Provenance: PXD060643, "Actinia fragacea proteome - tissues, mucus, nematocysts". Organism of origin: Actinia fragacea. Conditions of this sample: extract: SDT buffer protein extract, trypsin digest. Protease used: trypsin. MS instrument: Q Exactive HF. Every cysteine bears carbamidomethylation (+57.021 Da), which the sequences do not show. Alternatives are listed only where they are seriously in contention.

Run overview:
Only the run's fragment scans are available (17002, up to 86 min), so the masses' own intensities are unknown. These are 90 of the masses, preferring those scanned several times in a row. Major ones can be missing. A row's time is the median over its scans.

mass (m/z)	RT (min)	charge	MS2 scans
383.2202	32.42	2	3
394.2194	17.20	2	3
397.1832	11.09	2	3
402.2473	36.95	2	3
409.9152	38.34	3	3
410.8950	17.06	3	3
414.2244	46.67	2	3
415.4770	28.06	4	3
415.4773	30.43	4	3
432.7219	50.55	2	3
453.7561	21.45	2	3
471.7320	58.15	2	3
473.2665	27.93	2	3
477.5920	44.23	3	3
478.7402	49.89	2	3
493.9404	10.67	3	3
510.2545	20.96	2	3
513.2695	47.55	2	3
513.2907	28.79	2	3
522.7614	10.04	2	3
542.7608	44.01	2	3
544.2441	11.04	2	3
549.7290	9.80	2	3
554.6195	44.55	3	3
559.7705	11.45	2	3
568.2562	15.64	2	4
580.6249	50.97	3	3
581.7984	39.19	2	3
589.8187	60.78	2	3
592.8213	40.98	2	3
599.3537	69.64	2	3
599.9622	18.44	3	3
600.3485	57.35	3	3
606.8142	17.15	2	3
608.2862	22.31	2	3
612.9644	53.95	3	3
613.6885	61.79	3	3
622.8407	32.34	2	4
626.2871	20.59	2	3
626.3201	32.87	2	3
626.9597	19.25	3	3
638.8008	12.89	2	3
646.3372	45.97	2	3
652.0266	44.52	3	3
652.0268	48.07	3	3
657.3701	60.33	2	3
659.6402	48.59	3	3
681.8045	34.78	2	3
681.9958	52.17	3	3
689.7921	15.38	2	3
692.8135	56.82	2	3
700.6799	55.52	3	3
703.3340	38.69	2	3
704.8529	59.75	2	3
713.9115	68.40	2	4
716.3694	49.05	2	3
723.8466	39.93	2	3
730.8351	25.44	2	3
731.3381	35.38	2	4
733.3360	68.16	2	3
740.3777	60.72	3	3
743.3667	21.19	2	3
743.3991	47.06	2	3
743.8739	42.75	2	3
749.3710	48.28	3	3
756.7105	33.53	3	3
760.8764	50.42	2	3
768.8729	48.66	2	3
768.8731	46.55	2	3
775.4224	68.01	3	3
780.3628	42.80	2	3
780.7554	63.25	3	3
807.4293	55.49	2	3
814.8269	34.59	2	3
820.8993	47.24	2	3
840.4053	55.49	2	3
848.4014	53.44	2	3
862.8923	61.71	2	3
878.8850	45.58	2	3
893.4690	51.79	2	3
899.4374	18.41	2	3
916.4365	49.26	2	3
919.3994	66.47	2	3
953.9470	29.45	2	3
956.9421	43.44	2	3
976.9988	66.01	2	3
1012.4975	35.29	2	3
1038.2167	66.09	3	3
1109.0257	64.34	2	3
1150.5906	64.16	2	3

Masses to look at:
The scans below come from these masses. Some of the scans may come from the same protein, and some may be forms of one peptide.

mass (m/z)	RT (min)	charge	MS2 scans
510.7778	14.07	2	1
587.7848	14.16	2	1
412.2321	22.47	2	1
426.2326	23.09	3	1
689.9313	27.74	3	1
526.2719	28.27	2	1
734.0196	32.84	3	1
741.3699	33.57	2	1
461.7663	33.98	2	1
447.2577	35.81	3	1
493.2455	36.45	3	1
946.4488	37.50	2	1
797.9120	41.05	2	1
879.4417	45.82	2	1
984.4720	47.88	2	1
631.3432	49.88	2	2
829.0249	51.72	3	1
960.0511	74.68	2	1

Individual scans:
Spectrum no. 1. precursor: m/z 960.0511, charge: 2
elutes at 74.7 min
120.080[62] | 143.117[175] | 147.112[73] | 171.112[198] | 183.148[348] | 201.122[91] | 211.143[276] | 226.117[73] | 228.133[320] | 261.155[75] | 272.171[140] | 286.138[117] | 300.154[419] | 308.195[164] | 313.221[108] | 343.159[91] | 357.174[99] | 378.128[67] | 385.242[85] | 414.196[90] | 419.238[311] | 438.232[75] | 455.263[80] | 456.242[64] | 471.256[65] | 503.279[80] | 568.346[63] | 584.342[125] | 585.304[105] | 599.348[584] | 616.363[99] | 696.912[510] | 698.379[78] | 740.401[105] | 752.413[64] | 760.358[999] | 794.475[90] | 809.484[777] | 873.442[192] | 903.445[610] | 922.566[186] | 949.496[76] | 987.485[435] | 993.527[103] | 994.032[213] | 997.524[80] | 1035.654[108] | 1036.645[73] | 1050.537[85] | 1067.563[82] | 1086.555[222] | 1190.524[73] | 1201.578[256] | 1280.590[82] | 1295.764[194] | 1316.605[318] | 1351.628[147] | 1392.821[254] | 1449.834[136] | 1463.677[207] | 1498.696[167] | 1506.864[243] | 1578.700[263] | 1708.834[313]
Assignment: IADIGGPPYLLPLPQLNK (99%)
Ion assignments: 147.112 -> y1 | 228.133 -> int(IGG) | 261.155 -> y2 | 286.138 -> int(DIG) | 300.154 -> b3 | 308.195 -> int(PLP) | 343.159 -> int(DIGG) | 357.174 -> int(ADIG) | 471.256 -> int(PPYL) | 584.342 -> int(PPYLL) | 599.348 -> y5 | 696.912 -> y12(2+) | 809.484 -> y7 | 922.566 -> y8 | 997.524 -> b10 | 1035.654 -> y9 | 1295.764 -> y11 | 1392.821 -> y12 | 1449.834 -> y13 | 1506.864 -> y14

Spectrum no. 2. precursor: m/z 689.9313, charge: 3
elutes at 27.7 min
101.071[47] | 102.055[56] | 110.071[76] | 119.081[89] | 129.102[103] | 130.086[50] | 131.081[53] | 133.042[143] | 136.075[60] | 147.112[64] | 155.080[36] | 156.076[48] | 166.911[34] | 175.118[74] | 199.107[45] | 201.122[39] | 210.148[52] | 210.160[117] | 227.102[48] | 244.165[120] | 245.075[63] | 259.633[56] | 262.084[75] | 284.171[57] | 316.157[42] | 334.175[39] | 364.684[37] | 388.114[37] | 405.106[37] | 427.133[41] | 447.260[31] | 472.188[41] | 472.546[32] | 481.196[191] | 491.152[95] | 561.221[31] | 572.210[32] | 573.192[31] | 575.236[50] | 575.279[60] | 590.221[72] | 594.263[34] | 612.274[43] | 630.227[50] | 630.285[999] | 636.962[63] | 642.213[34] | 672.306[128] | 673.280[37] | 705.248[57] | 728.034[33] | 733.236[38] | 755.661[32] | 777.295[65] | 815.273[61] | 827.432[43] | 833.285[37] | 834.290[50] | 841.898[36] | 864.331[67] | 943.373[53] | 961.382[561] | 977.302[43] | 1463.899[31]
Assignment: TCNDVDECIPSSDCMHK (99%)
Ion assignments: 102.055 -> Imm-E | 110.071 -> Imm-H | 129.102 -> y1-18 | 130.086 -> y1-17 | 133.042 -> Imm-C(cam) | 147.112 -> y1 | 262.084 -> b2 | 284.171 -> y2 | 405.106 -> int(DEC) | 472.188 -> y8-18(2+) | 481.196 -> y8(2+) | 491.152 -> b4 | 572.210 -> b5-18 | 573.192 -> b5-17 | 575.236 -> y4 | 590.221 -> b5 | 705.248 -> b6 | 777.295 -> y6 | 834.290 -> b7 | 864.331 -> y7 | 943.373 -> y8-18 | 961.382 -> y8

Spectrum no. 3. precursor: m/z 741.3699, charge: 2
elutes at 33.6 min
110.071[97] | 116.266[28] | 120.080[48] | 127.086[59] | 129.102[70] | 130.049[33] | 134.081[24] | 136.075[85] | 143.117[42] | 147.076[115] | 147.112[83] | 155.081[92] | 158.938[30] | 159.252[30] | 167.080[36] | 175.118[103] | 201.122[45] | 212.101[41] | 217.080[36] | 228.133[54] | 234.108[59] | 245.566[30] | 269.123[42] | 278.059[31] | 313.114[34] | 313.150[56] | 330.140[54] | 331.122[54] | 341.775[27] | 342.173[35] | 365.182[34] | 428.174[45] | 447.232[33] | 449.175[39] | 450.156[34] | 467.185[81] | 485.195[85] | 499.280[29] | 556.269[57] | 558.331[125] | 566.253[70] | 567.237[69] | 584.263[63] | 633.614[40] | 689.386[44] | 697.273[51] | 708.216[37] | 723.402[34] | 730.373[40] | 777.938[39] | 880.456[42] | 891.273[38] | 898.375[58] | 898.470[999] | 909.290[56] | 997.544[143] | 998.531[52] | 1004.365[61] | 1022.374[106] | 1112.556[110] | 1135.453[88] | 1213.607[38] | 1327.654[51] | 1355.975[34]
Assignment: GPNTDVPAGDIGVGGR (99%)
Ion assignments: 127.086 -> a2 | 155.081 -> b2 | 175.118 -> y1 | 212.101 -> int(PN) | 217.080 -> int(TD) | 269.123 -> b3 | 313.114 -> int(NTD-18) | 313.150 -> int(PNT) | 331.122 -> int(NTD) | 428.174 -> int(PNTD) | 467.185 -> b5-18 | 485.195 -> b5 | 556.269 -> a6 | 558.331 -> y6 | 566.253 -> b6-18 | 567.237 -> b6-17 | 584.263 -> b6 | 730.373 -> y8 | 880.456 -> y10-18 | 898.470 -> y10 | 997.544 -> y11 | 1112.556 -> y12 | 1213.607 -> y13 | 1327.654 -> y14

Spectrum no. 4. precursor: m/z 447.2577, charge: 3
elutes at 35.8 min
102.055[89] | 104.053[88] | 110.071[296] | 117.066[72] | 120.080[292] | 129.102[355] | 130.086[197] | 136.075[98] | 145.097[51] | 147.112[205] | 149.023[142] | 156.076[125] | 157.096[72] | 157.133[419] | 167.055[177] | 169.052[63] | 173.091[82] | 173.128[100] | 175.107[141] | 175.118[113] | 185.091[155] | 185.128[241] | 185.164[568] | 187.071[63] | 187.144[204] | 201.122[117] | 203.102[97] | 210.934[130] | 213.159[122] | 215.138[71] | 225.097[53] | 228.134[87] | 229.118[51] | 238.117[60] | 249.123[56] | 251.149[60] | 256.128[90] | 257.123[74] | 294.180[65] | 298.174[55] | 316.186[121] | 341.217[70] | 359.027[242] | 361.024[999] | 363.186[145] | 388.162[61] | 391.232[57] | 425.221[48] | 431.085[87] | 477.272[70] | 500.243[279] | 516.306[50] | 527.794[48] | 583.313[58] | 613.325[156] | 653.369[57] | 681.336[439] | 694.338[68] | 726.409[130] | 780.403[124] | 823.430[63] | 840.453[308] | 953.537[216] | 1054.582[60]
Assignment: LATTLNLLHSEK (99%)
Ion assignments: 102.055 -> Imm-E | 110.071 -> Imm-H | 129.102 -> y1-18 | 130.086 -> y1-17 | 147.112 -> y1 | 157.133 -> a2 | 173.091 -> y3-18(2+) | 185.128 -> b2 | 298.174 -> int(TTL-18) | 316.186 -> int(TTL) | 341.217 -> int(LNL) | 363.186 -> y3 | 477.272 -> y8(2+) | 500.243 -> y4 | 527.794 -> y9(2+) | 613.325 -> y5 | 726.409 -> y6 | 823.430 -> y7-17 | 840.453 -> y7 | 953.537 -> y8 | 1054.582 -> y9

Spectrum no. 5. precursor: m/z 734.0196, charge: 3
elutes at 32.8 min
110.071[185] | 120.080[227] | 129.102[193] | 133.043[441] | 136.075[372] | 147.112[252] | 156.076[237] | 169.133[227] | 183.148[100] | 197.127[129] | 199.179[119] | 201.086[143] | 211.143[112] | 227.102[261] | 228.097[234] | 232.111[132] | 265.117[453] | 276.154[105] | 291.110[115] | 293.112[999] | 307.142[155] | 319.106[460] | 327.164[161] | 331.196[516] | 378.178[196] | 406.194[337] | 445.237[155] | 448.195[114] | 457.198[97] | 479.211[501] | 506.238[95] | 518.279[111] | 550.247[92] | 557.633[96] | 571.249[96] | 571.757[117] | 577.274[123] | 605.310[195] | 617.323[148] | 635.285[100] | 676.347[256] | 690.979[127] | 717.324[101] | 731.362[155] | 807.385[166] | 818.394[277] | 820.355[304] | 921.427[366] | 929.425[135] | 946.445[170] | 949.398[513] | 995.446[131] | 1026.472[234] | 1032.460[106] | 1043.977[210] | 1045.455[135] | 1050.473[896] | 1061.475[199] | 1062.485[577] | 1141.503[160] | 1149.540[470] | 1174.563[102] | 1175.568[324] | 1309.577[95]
Assignment: unknown

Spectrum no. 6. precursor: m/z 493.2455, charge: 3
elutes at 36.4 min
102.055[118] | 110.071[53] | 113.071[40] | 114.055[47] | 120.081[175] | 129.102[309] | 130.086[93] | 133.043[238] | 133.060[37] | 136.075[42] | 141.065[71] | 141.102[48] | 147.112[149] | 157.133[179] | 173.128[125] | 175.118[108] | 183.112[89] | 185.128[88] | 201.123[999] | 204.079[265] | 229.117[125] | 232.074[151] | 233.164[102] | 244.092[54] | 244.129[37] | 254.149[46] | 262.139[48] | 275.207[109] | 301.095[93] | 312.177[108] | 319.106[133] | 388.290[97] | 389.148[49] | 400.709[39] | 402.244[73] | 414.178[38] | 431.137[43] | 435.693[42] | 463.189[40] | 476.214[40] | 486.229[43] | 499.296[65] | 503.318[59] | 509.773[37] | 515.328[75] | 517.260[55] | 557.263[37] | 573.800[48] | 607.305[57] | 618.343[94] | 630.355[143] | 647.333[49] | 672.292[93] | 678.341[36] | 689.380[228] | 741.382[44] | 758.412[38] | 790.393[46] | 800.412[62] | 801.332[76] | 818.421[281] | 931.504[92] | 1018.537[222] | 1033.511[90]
Assignment: no peptide assigned

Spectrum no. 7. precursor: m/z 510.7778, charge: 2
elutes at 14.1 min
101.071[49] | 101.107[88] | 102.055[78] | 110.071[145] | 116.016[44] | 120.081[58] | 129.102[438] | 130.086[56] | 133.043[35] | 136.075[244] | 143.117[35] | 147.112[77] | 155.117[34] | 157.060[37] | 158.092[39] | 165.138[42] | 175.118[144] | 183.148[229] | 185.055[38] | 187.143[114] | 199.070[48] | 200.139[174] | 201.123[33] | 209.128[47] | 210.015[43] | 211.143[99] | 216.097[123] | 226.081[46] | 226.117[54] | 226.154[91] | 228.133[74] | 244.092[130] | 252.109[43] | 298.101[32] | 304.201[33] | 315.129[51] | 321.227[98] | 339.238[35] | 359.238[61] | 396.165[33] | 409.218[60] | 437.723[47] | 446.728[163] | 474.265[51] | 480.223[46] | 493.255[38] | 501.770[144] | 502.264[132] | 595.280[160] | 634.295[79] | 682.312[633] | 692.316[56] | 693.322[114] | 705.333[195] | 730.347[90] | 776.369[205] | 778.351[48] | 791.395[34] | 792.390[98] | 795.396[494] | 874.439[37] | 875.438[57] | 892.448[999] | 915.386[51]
Assignment: KPLSGESFR (99%)
Ion assignments: 101.107 -> a1 | 102.055 -> Imm-E | 120.081 -> Imm-F | 158.092 -> y1-17 | 175.118 -> y1 | 183.148 -> int(PL-28) | 201.123 -> int(LS) | 209.128 -> b2-17 | 211.143 -> int(PL) | 226.154 -> b2 | 321.227 -> b3-18 | 339.238 -> b3 | 409.218 -> y3 | 437.723 -> y8-18(2+) | 446.728 -> y8(2+) | 501.770 -> parent-18(2+) | 502.264 -> parent-17(2+) | 595.280 -> y5 | 682.312 -> y6 | 795.396 -> y7 | 874.439 -> y8-18 | 892.448 -> y8

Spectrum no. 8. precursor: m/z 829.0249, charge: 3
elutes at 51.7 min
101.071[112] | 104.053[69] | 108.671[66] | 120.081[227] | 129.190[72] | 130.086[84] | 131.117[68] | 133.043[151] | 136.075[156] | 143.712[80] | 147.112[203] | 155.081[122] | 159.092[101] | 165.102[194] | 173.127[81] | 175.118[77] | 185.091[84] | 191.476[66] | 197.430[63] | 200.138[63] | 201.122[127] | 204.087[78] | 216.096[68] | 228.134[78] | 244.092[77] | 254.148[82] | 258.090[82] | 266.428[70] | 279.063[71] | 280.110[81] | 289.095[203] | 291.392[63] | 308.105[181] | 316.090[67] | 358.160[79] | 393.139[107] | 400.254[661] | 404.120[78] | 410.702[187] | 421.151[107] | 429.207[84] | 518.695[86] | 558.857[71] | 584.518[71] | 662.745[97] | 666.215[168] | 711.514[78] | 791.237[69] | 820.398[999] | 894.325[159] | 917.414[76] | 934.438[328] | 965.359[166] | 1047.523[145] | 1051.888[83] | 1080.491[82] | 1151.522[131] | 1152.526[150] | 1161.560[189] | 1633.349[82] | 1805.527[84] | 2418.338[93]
Assignment: FCENDLDACQANLNPCYPGVK (99%)
Ion assignments: 101.071 -> Imm-Q | 120.081 -> Imm-F | 130.086 -> y1-17 | 133.043 -> Imm-C(cam) | 136.075 -> Imm-Y | 147.112 -> y1 | 155.081 -> int(PG) | 200.138 -> int(NL-28) | 216.096 -> int(EN-28) | 228.134 -> int(NL) | 244.092 -> int(EN) | 254.148 -> int(PGV) | 258.090 -> int(PC) | 280.110 -> a2 | 289.095 -> int(CQ) | 308.105 -> b2 | 400.254 -> y4 | 404.120 -> int(CEN) | 410.702 -> y7(2+) | 421.151 -> int(PCY) | 666.215 -> b5 | 820.398 -> y7 | 894.325 -> b7 | 917.414 -> y8-17 | 934.438 -> y8 | 965.359 -> b8 | 1047.523 -> y9 | 1161.560 -> y10

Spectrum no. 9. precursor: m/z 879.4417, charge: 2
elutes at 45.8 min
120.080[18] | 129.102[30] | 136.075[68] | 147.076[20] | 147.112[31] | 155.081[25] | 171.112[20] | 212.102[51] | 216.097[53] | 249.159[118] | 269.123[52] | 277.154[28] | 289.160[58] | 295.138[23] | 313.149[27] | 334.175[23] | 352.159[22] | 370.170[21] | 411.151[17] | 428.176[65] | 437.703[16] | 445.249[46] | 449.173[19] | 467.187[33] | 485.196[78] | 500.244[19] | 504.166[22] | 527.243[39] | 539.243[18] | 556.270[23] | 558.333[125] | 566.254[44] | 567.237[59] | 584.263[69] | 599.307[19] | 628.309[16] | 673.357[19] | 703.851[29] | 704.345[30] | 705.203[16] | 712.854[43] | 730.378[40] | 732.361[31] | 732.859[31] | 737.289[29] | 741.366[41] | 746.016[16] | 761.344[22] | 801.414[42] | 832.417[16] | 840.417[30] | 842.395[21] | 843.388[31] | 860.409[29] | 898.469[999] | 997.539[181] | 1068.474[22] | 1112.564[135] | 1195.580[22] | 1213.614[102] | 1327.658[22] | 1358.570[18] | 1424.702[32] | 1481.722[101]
Against scan 3, this peptide measures about 276.14 Da heavier. Shared peaks include scan 3's y6, y8, y10, y11, y12, y13 and y14. Shifted by that mass: scan 3's b5 to 761.344 (b7 here), b6 to 860.409 (b8 here).
Assignment: YIGPNTDVPAGDIGVGGR (99%)
Ion assignments: 136.075 -> Imm-Y | 155.081 -> int(GP) | 171.112 -> int(IG) | 212.102 -> int(PN) | 216.097 -> int(NT) | 249.159 -> a2 | 269.123 -> int(GPN) | 277.154 -> b2 | 289.160 -> y3 | 295.138 -> int(PNT-18) | 313.149 -> int(PNT) | 334.175 -> b3 | 370.170 -> int(GPNT) | 428.176 -> int(PNTD) | 445.249 -> y5 | 527.243 -> int(PNTDV) | 558.333 -> y6 | 628.309 -> b6-18 | 673.357 -> y7 | 703.851 -> y15-18(2+) | 704.345 -> y15-17(2+) | 712.854 -> y15(2+) | 730.378 -> y8 | 732.361 -> y16-18(2+) | 732.859 -> y16-17(2+) | 741.366 -> y16(2+) | 761.344 -> b7 | 801.414 -> y9 | 832.417 -> a8 | 842.395 -> b8-18 | 843.388 -> b8-17 | 860.409 -> b8 | 898.469 -> y10 | 997.539 -> y11 | 1112.564 -> y12 | 1213.614 -> y13 | 1327.658 -> y14 | 1424.702 -> y15 | 1481.722 -> y16

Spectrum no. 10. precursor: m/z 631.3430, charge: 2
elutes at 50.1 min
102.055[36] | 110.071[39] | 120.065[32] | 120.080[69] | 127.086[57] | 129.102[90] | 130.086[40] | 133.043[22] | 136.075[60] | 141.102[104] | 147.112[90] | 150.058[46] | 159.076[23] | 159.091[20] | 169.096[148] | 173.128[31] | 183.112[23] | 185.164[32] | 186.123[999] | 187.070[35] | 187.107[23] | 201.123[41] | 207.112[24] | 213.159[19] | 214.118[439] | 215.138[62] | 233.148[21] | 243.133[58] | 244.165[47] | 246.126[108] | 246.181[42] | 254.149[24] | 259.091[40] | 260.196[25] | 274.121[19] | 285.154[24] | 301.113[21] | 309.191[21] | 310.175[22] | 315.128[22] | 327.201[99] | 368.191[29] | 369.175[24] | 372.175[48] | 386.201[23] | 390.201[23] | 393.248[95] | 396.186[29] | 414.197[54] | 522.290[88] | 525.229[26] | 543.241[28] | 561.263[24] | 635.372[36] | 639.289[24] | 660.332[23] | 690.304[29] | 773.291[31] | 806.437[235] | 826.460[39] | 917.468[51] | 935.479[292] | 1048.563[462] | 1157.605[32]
Assignment: NVLEGNIEFVK (99%)
Ion assignments: 102.055 -> Imm-E | 120.080 -> Imm-F | 129.102 -> y1-18 | 130.086 -> y1-17 | 147.112 -> y1 | 159.076 -> int(EG-28) | 185.164 -> int(VL-28) | 186.123 -> a2 | 187.070 -> int(EG) | 213.159 -> int(VL) | 214.118 -> b2 | 215.138 -> int(LE-28) | 243.133 -> int(LE) | 246.181 -> y2 | 285.154 -> int(GNI) | 301.113 -> int(EGN) | 309.191 -> b3-18 | 310.175 -> b3-17 | 327.201 -> b3 | 390.201 -> int(IEF) | 393.248 -> y3 | 414.197 -> int(LEGN) | 522.290 -> y4 | 635.372 -> y5 | 806.437 -> y7 | 917.468 -> y8-18 | 935.479 -> y8 | 1048.563 -> y9

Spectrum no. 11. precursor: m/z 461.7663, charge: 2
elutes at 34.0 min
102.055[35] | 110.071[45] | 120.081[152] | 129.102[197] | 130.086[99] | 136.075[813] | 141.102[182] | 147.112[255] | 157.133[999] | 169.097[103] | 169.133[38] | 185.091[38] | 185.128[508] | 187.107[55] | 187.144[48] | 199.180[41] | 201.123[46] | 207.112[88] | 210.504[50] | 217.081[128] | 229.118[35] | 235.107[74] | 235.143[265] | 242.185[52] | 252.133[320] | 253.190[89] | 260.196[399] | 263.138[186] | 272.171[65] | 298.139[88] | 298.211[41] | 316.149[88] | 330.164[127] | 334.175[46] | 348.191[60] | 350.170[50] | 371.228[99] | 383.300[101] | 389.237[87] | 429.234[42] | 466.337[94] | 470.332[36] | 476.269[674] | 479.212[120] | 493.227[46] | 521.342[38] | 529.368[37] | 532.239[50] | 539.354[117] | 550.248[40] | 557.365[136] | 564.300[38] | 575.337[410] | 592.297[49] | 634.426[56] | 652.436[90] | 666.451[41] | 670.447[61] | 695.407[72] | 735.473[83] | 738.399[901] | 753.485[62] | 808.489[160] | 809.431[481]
Assignment: LAYVSELK (99%)
Ion assignments: 102.055 -> Imm-E | 129.102 -> y1-18 | 130.086 -> y1-17 | 136.075 -> Imm-Y | 147.112 -> y1 | 157.133 -> a2 | 169.097 -> int(VS-18) | 185.128 -> b2 | 187.107 -> int(VS) | 207.112 -> int(AY-28) | 217.081 -> int(SE) | 235.107 -> int(AY) | 235.143 -> int(YV-28) | 242.185 -> y2-18 | 260.196 -> y2 | 263.138 -> int(YV) | 298.139 -> int(VSE-18) | 316.149 -> int(VSE) | 330.164 -> int(SEL) | 334.175 -> int(AYV) | 348.191 -> b3 | 350.170 -> int(YVS) | 371.228 -> y3-18 | 389.237 -> y3 | 429.234 -> int(VSEL) | 476.269 -> y4 | 479.212 -> int(YVSE) | 575.337 -> y5 | 738.399 -> y6 | 809.431 -> y7

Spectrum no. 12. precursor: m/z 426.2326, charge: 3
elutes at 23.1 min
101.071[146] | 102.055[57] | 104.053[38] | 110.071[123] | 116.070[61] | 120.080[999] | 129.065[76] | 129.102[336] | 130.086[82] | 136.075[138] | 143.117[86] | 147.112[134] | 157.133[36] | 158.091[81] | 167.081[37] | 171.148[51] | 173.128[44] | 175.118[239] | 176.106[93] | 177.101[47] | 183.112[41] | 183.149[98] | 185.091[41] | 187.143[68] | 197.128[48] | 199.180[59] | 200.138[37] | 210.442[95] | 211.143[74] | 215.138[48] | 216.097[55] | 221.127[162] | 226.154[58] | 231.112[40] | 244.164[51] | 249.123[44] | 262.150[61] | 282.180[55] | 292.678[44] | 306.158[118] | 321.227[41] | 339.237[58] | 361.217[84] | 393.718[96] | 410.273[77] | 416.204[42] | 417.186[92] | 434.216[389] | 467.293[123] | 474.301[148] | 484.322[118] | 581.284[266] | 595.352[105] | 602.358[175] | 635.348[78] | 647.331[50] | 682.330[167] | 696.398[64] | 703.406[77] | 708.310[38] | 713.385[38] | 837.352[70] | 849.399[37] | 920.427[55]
Assignment: KPLAGQTFQMR (99%)
Ion assignments: 101.071 -> Imm-Q | 104.053 -> Imm-M | 120.080 -> Imm-F | 129.065 -> int(AG) | 158.091 -> y1-17 | 175.118 -> y1 | 183.149 -> int(PL-28) | 197.128 -> b4-17(2+) | 211.143 -> int(PL) | 226.154 -> b2 | 282.180 -> int(PLA) | 306.158 -> y2 | 321.227 -> b3-18 | 339.237 -> b3 | 410.273 -> b4 | 416.204 -> y3-18 | 417.186 -> y3-17 | 434.216 -> y3 | 467.293 -> b5 | 581.284 -> y4 | 595.352 -> b6 | 682.330 -> y5 | 696.398 -> b7 | 849.399 -> y7-18 | 920.427 -> y8-18
Apparently also in the isolation window: FTQLVSR/2 at m/z 425.74, with 249.123 -> b2 | 262.150 -> y2 | 361.217 -> y3 | 474.301 -> y4 | 602.358 -> y5 | 703.406 -> y6

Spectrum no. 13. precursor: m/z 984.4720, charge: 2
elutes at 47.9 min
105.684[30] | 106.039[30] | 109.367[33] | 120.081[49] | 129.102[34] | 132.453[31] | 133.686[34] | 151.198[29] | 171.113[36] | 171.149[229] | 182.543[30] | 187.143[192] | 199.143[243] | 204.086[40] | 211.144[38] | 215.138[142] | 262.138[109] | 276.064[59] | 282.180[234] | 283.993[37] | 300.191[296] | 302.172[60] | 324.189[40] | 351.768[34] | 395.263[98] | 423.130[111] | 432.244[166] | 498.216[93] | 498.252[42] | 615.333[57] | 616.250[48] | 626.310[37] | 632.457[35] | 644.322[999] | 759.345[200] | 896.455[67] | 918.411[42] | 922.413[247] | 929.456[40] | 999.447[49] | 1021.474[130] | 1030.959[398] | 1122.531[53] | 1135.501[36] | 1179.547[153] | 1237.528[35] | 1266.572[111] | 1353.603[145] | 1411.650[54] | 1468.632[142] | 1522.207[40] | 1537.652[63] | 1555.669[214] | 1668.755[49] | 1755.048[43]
Assignment: VVTLSDSSGTVYDPDGIDK (99%)
Ion assignments: 129.102 -> y1-18 | 171.113 -> int(GI) | 171.149 -> a2 | 187.143 -> int(TL-28) | 199.143 -> b2 | 215.138 -> int(TL) | 262.138 -> y2 | 282.180 -> b3-18 | 300.191 -> b3 | 302.172 -> int(TLS) | 395.263 -> b4-18 | 432.244 -> y4 | 498.216 -> int(PDGID) | 615.333 -> b6 | 626.310 -> y6-18 | 644.322 -> y6 | 759.345 -> y7 | 922.413 -> y8 | 929.456 -> b10-18 | 1021.474 -> y9 | 1122.531 -> y10 | 1179.547 -> y11 | 1266.572 -> y12 | 1353.603 -> y13 | 1468.632 -> y14 | 1537.652 -> y15-18 | 1555.669 -> y15 | 1668.755 -> y16

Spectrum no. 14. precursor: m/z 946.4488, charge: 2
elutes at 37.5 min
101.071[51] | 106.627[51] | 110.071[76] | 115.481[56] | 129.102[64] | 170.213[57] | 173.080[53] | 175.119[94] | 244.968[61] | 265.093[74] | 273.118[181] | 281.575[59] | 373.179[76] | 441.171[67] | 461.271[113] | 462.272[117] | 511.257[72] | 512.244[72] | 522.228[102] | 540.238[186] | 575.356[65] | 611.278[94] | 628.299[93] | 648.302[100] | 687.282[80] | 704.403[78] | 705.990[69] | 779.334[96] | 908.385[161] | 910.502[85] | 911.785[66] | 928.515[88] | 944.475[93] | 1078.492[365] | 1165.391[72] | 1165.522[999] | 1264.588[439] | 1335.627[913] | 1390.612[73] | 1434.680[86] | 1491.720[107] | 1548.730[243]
Assignment: ASNAGGVAVSGLEMSQNSGR (99%)
Ion assignments: 101.071 -> Imm-Q | 175.119 -> y1 | 273.118 -> b3 | 441.171 -> b6-17 | 540.238 -> b7-17 | 611.278 -> b8-17 | 628.299 -> b8 | 648.302 -> y6 | 779.334 -> y7 | 908.385 -> y8 | 1078.492 -> y10 | 1165.522 -> y11 | 1264.588 -> y12 | 1335.627 -> y13 | 1434.680 -> y14 | 1491.720 -> y15 | 1548.730 -> y16

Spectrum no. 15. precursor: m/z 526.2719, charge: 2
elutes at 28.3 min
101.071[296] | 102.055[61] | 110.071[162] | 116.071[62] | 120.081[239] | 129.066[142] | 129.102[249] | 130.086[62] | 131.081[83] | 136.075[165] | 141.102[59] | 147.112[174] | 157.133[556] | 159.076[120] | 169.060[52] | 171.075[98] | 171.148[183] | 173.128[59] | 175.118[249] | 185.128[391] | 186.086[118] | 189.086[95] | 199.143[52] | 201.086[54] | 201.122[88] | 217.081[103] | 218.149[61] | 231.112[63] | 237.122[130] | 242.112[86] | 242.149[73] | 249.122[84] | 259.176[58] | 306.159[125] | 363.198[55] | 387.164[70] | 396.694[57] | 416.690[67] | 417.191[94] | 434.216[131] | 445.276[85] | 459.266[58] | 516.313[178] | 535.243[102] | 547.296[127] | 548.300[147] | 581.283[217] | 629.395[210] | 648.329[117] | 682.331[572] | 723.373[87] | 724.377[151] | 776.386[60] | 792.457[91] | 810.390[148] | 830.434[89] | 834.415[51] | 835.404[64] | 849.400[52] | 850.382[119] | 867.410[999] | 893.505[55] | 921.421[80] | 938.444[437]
Compared with scan 12, the neutral mass is about 225.15 Da lighter. Shared peaks include scan 12's y1, y2, y3, y4 and y5. Shifted by that mass: scan 12's b4 to 185.128 (b2 here), b5 to 242.149 (b3 here).
Assignment: LAGQTFQMR (99%)
Ion assignments: 101.071 -> Imm-Q | 120.081 -> Imm-F | 129.066 -> int(AG) | 157.133 -> a2 | 175.118 -> y1 | 185.128 -> b2 | 186.086 -> int(GQ) | 231.112 -> int(TF-18) | 242.149 -> b3 | 249.122 -> int(TF) | 306.159 -> y2 | 396.694 -> y6-18(2+) | 417.191 -> y3-17 | 434.216 -> y3 | 581.283 -> y4 | 682.331 -> y5 | 810.390 -> y6 | 849.400 -> y7-18 | 850.382 -> y7-17 | 867.410 -> y7 | 921.421 -> y8-17 | 938.444 -> y8

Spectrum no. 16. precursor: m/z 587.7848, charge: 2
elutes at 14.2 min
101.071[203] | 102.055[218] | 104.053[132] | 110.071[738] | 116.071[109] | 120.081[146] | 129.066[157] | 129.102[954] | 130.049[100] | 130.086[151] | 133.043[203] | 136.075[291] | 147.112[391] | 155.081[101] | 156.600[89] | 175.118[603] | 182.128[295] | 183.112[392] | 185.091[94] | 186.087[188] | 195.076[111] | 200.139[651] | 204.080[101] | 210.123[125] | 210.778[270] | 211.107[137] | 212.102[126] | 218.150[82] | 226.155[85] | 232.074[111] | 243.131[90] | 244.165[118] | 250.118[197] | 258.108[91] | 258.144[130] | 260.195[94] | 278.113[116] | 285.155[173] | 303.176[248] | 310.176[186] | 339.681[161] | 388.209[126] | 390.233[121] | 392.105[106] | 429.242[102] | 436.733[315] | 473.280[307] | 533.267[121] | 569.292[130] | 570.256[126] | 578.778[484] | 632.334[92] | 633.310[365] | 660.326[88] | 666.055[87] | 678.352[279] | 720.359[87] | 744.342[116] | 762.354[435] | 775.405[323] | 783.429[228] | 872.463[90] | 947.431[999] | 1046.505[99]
Assignment: QVGQECGIQR (99%)
Ion assignments: 101.071 -> a1 | 102.055 -> Imm-E | 133.043 -> Imm-C(cam) | 175.118 -> y1 | 200.139 -> a2 | 210.123 -> b2-18 | 211.107 -> b2-17 | 285.155 -> b3 | 303.176 -> y2 | 473.280 -> y4 | 578.778 -> parent-18(2+) | 633.310 -> y5 | 744.342 -> y6-18 | 762.354 -> y6 | 947.431 -> y8 | 1046.505 -> y9

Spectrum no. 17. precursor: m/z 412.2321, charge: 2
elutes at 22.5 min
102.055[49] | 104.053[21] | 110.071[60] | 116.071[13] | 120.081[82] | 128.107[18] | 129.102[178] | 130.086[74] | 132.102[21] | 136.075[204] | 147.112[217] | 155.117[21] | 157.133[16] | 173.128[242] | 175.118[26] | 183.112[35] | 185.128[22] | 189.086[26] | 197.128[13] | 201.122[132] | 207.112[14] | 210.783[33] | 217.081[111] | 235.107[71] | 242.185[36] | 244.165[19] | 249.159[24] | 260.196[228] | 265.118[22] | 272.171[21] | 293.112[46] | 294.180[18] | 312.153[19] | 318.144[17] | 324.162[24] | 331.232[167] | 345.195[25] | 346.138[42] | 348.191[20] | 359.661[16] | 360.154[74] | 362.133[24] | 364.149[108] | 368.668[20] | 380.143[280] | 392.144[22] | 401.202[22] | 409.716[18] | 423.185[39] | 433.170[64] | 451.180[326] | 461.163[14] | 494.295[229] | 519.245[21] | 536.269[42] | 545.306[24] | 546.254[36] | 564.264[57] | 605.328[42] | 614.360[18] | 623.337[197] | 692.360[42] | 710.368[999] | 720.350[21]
Assignment: ISEYALK (99%)
Ion assignments: 102.055 -> Imm-E | 129.102 -> y1-18 | 130.086 -> y1-17 | 136.075 -> Imm-Y | 147.112 -> y1 | 157.133 -> int(AL-28) | 173.128 -> a2 | 183.112 -> b2-18 | 185.128 -> int(AL) | 189.086 -> int(SE-28) | 201.122 -> b2 | 207.112 -> int(YA-28) | 217.081 -> int(SE) | 235.107 -> int(YA) | 242.185 -> y2-18 | 260.196 -> y2 | 265.118 -> int(EY-28) | 293.112 -> int(EY) | 312.153 -> b3-18 | 331.232 -> y3 | 346.138 -> int(EYA-18) | 348.191 -> int(YAL) | 362.133 -> int(SEY-18) | 364.149 -> int(EYA) | 380.143 -> int(SEY) | 451.180 -> int(SEYA) | 494.295 -> y4 | 536.269 -> a5 | 546.254 -> b5-18 | 564.264 -> b5 | 605.328 -> y5-18 | 623.337 -> y5 | 692.360 -> y6-18 | 710.368 -> y6

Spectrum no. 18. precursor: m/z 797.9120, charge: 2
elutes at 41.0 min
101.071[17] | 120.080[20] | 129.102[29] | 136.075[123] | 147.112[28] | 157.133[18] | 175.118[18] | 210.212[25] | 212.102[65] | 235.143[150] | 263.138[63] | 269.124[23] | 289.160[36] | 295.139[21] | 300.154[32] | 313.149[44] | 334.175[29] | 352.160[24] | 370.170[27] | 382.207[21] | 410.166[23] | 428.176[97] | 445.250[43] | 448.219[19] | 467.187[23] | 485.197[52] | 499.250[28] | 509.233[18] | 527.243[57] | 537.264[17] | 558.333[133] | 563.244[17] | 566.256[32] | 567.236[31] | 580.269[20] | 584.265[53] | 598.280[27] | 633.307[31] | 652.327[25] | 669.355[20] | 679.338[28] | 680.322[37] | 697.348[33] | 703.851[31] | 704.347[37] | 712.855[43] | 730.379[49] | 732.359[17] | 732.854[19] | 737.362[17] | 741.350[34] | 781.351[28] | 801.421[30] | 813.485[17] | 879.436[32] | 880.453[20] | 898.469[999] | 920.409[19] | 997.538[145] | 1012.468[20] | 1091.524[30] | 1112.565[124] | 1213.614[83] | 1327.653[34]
Compared with scan 3, this peptide measures about 113.08 Da heavier. The peaks in common include that scan's y1, y6, y8, y10, y11, y12, y13 and y14. Shifted by that mass: scan 3's b3 to 382.207 (b4 here), b5 to 598.280 (b6 here), b6 to 697.348 (b7 here).
Assignment: IGPNTDVPAGDIGVGGR (99%)
Ion assignments: 175.118 -> y1 | 212.102 -> int(PN) | 269.124 -> int(GPN) | 289.160 -> y3 | 295.139 -> int(PNT-18) | 313.149 -> int(PNT) | 370.170 -> int(GPNT) | 382.207 -> b4 | 428.176 -> int(PNTD) | 445.250 -> y5 | 527.243 -> int(PNTDV) | 558.333 -> y6 | 580.269 -> b6-18 | 598.280 -> b6 | 669.355 -> a7 | 679.338 -> b7-18 | 680.322 -> b7-17 | 697.348 -> b7 | 703.851 -> y15-18(2+) | 704.347 -> y15-17(2+) | 712.855 -> y15(2+) | 730.379 -> y8 | 732.359 -> y16-18(2+) | 732.854 -> y16-17(2+) | 801.421 -> y9 | 880.453 -> y10-18 | 898.469 -> y10 | 997.538 -> y11 | 1112.565 -> y12 | 1213.614 -> y13 | 1327.653 -> y14

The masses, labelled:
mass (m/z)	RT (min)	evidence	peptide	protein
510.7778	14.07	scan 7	KPLSGESFR	Four and a half LIM domains protein 2-like (A0A6P8IAU5)
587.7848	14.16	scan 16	QVGQECGIQR	Mucin-like protein (A0A6P8IQ32)
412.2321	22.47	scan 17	ISEYALK	Glutamate dehydrogenase (A0A6P8IH17)
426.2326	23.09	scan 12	KPLAGQTFQMR	Four and a half LIM domains protein 2-like (A0A6P8IAU5)
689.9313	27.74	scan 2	TCNDVDECIPSSDCMHK	Mucin-like protein (A0A6P8IQ32)
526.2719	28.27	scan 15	LAGQTFQMR	Four and a half LIM domains protein 2-like (A0A6P8IAU5)
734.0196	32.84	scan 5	unknown	-
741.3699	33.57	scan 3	GPNTDVPAGDIGVGGR	Glutamate dehydrogenase (A0A6P8IH17)
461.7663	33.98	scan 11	LAYVSELK	Glutamate dehydrogenase (A0A6P8IH17)
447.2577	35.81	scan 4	LATTLNLLHSEK	Eukaryotic translation initiation factor 3 subunit J (A0A6P8IIF1)
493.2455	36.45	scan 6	unknown	-
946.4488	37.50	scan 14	ASNAGGVAVSGLEMSQNSGR	a variant or close relative of Glutamate dehydrogenase (A0A6P8IH17)
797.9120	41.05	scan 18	IGPNTDVPAGDIGVGGR	Glutamate dehydrogenase (A0A6P8IH17)
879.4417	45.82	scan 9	YIGPNTDVPAGDIGVGGR	a variant or close relative of Glutamate dehydrogenase (A0A6P8IH17)
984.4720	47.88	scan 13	VVTLSDSSGTVYDPDGIDK	Glutamate dehydrogenase (A0A6P8IH17)
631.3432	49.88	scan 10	NVLEGNIEFVK	Four and a half LIM domains protein 2-like (A0A6P8IAU5)
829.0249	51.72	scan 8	FCENDLDACQANLNPCYPGVK	Mucin-like protein (A0A6P8IQ32)
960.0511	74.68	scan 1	IADIGGPPYLLPLPQLNK	Ester hydrolase C11orf54 homolog (A0A6P8H9Y2)

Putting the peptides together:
- Scans 2, 8 and 16: 3 peptides of Mucin-like protein (LOC116303581, A0A6P8IQ32, Actinia tenebrosa). These scans cover residues 608-617, 1698-1718 and 1787-1803 of its 2259 residues.
- Scans 3, 9, 11, 13, 14, 17 and 18: 7 peptides of Glutamate dehydrogenase (LOC116301251, A0A6P8IH17, Actinia tenebrosa) or of its close relatives.
- Scans 7, 10, 12 and 15: 4 peptides of Four and a half LIM domains protein 2-like (LOC116299766, A0A6P8IAU5, Actinia tenebrosa). These scans cover residues 36-46, 130-140 and 158-166 of its 180 residues.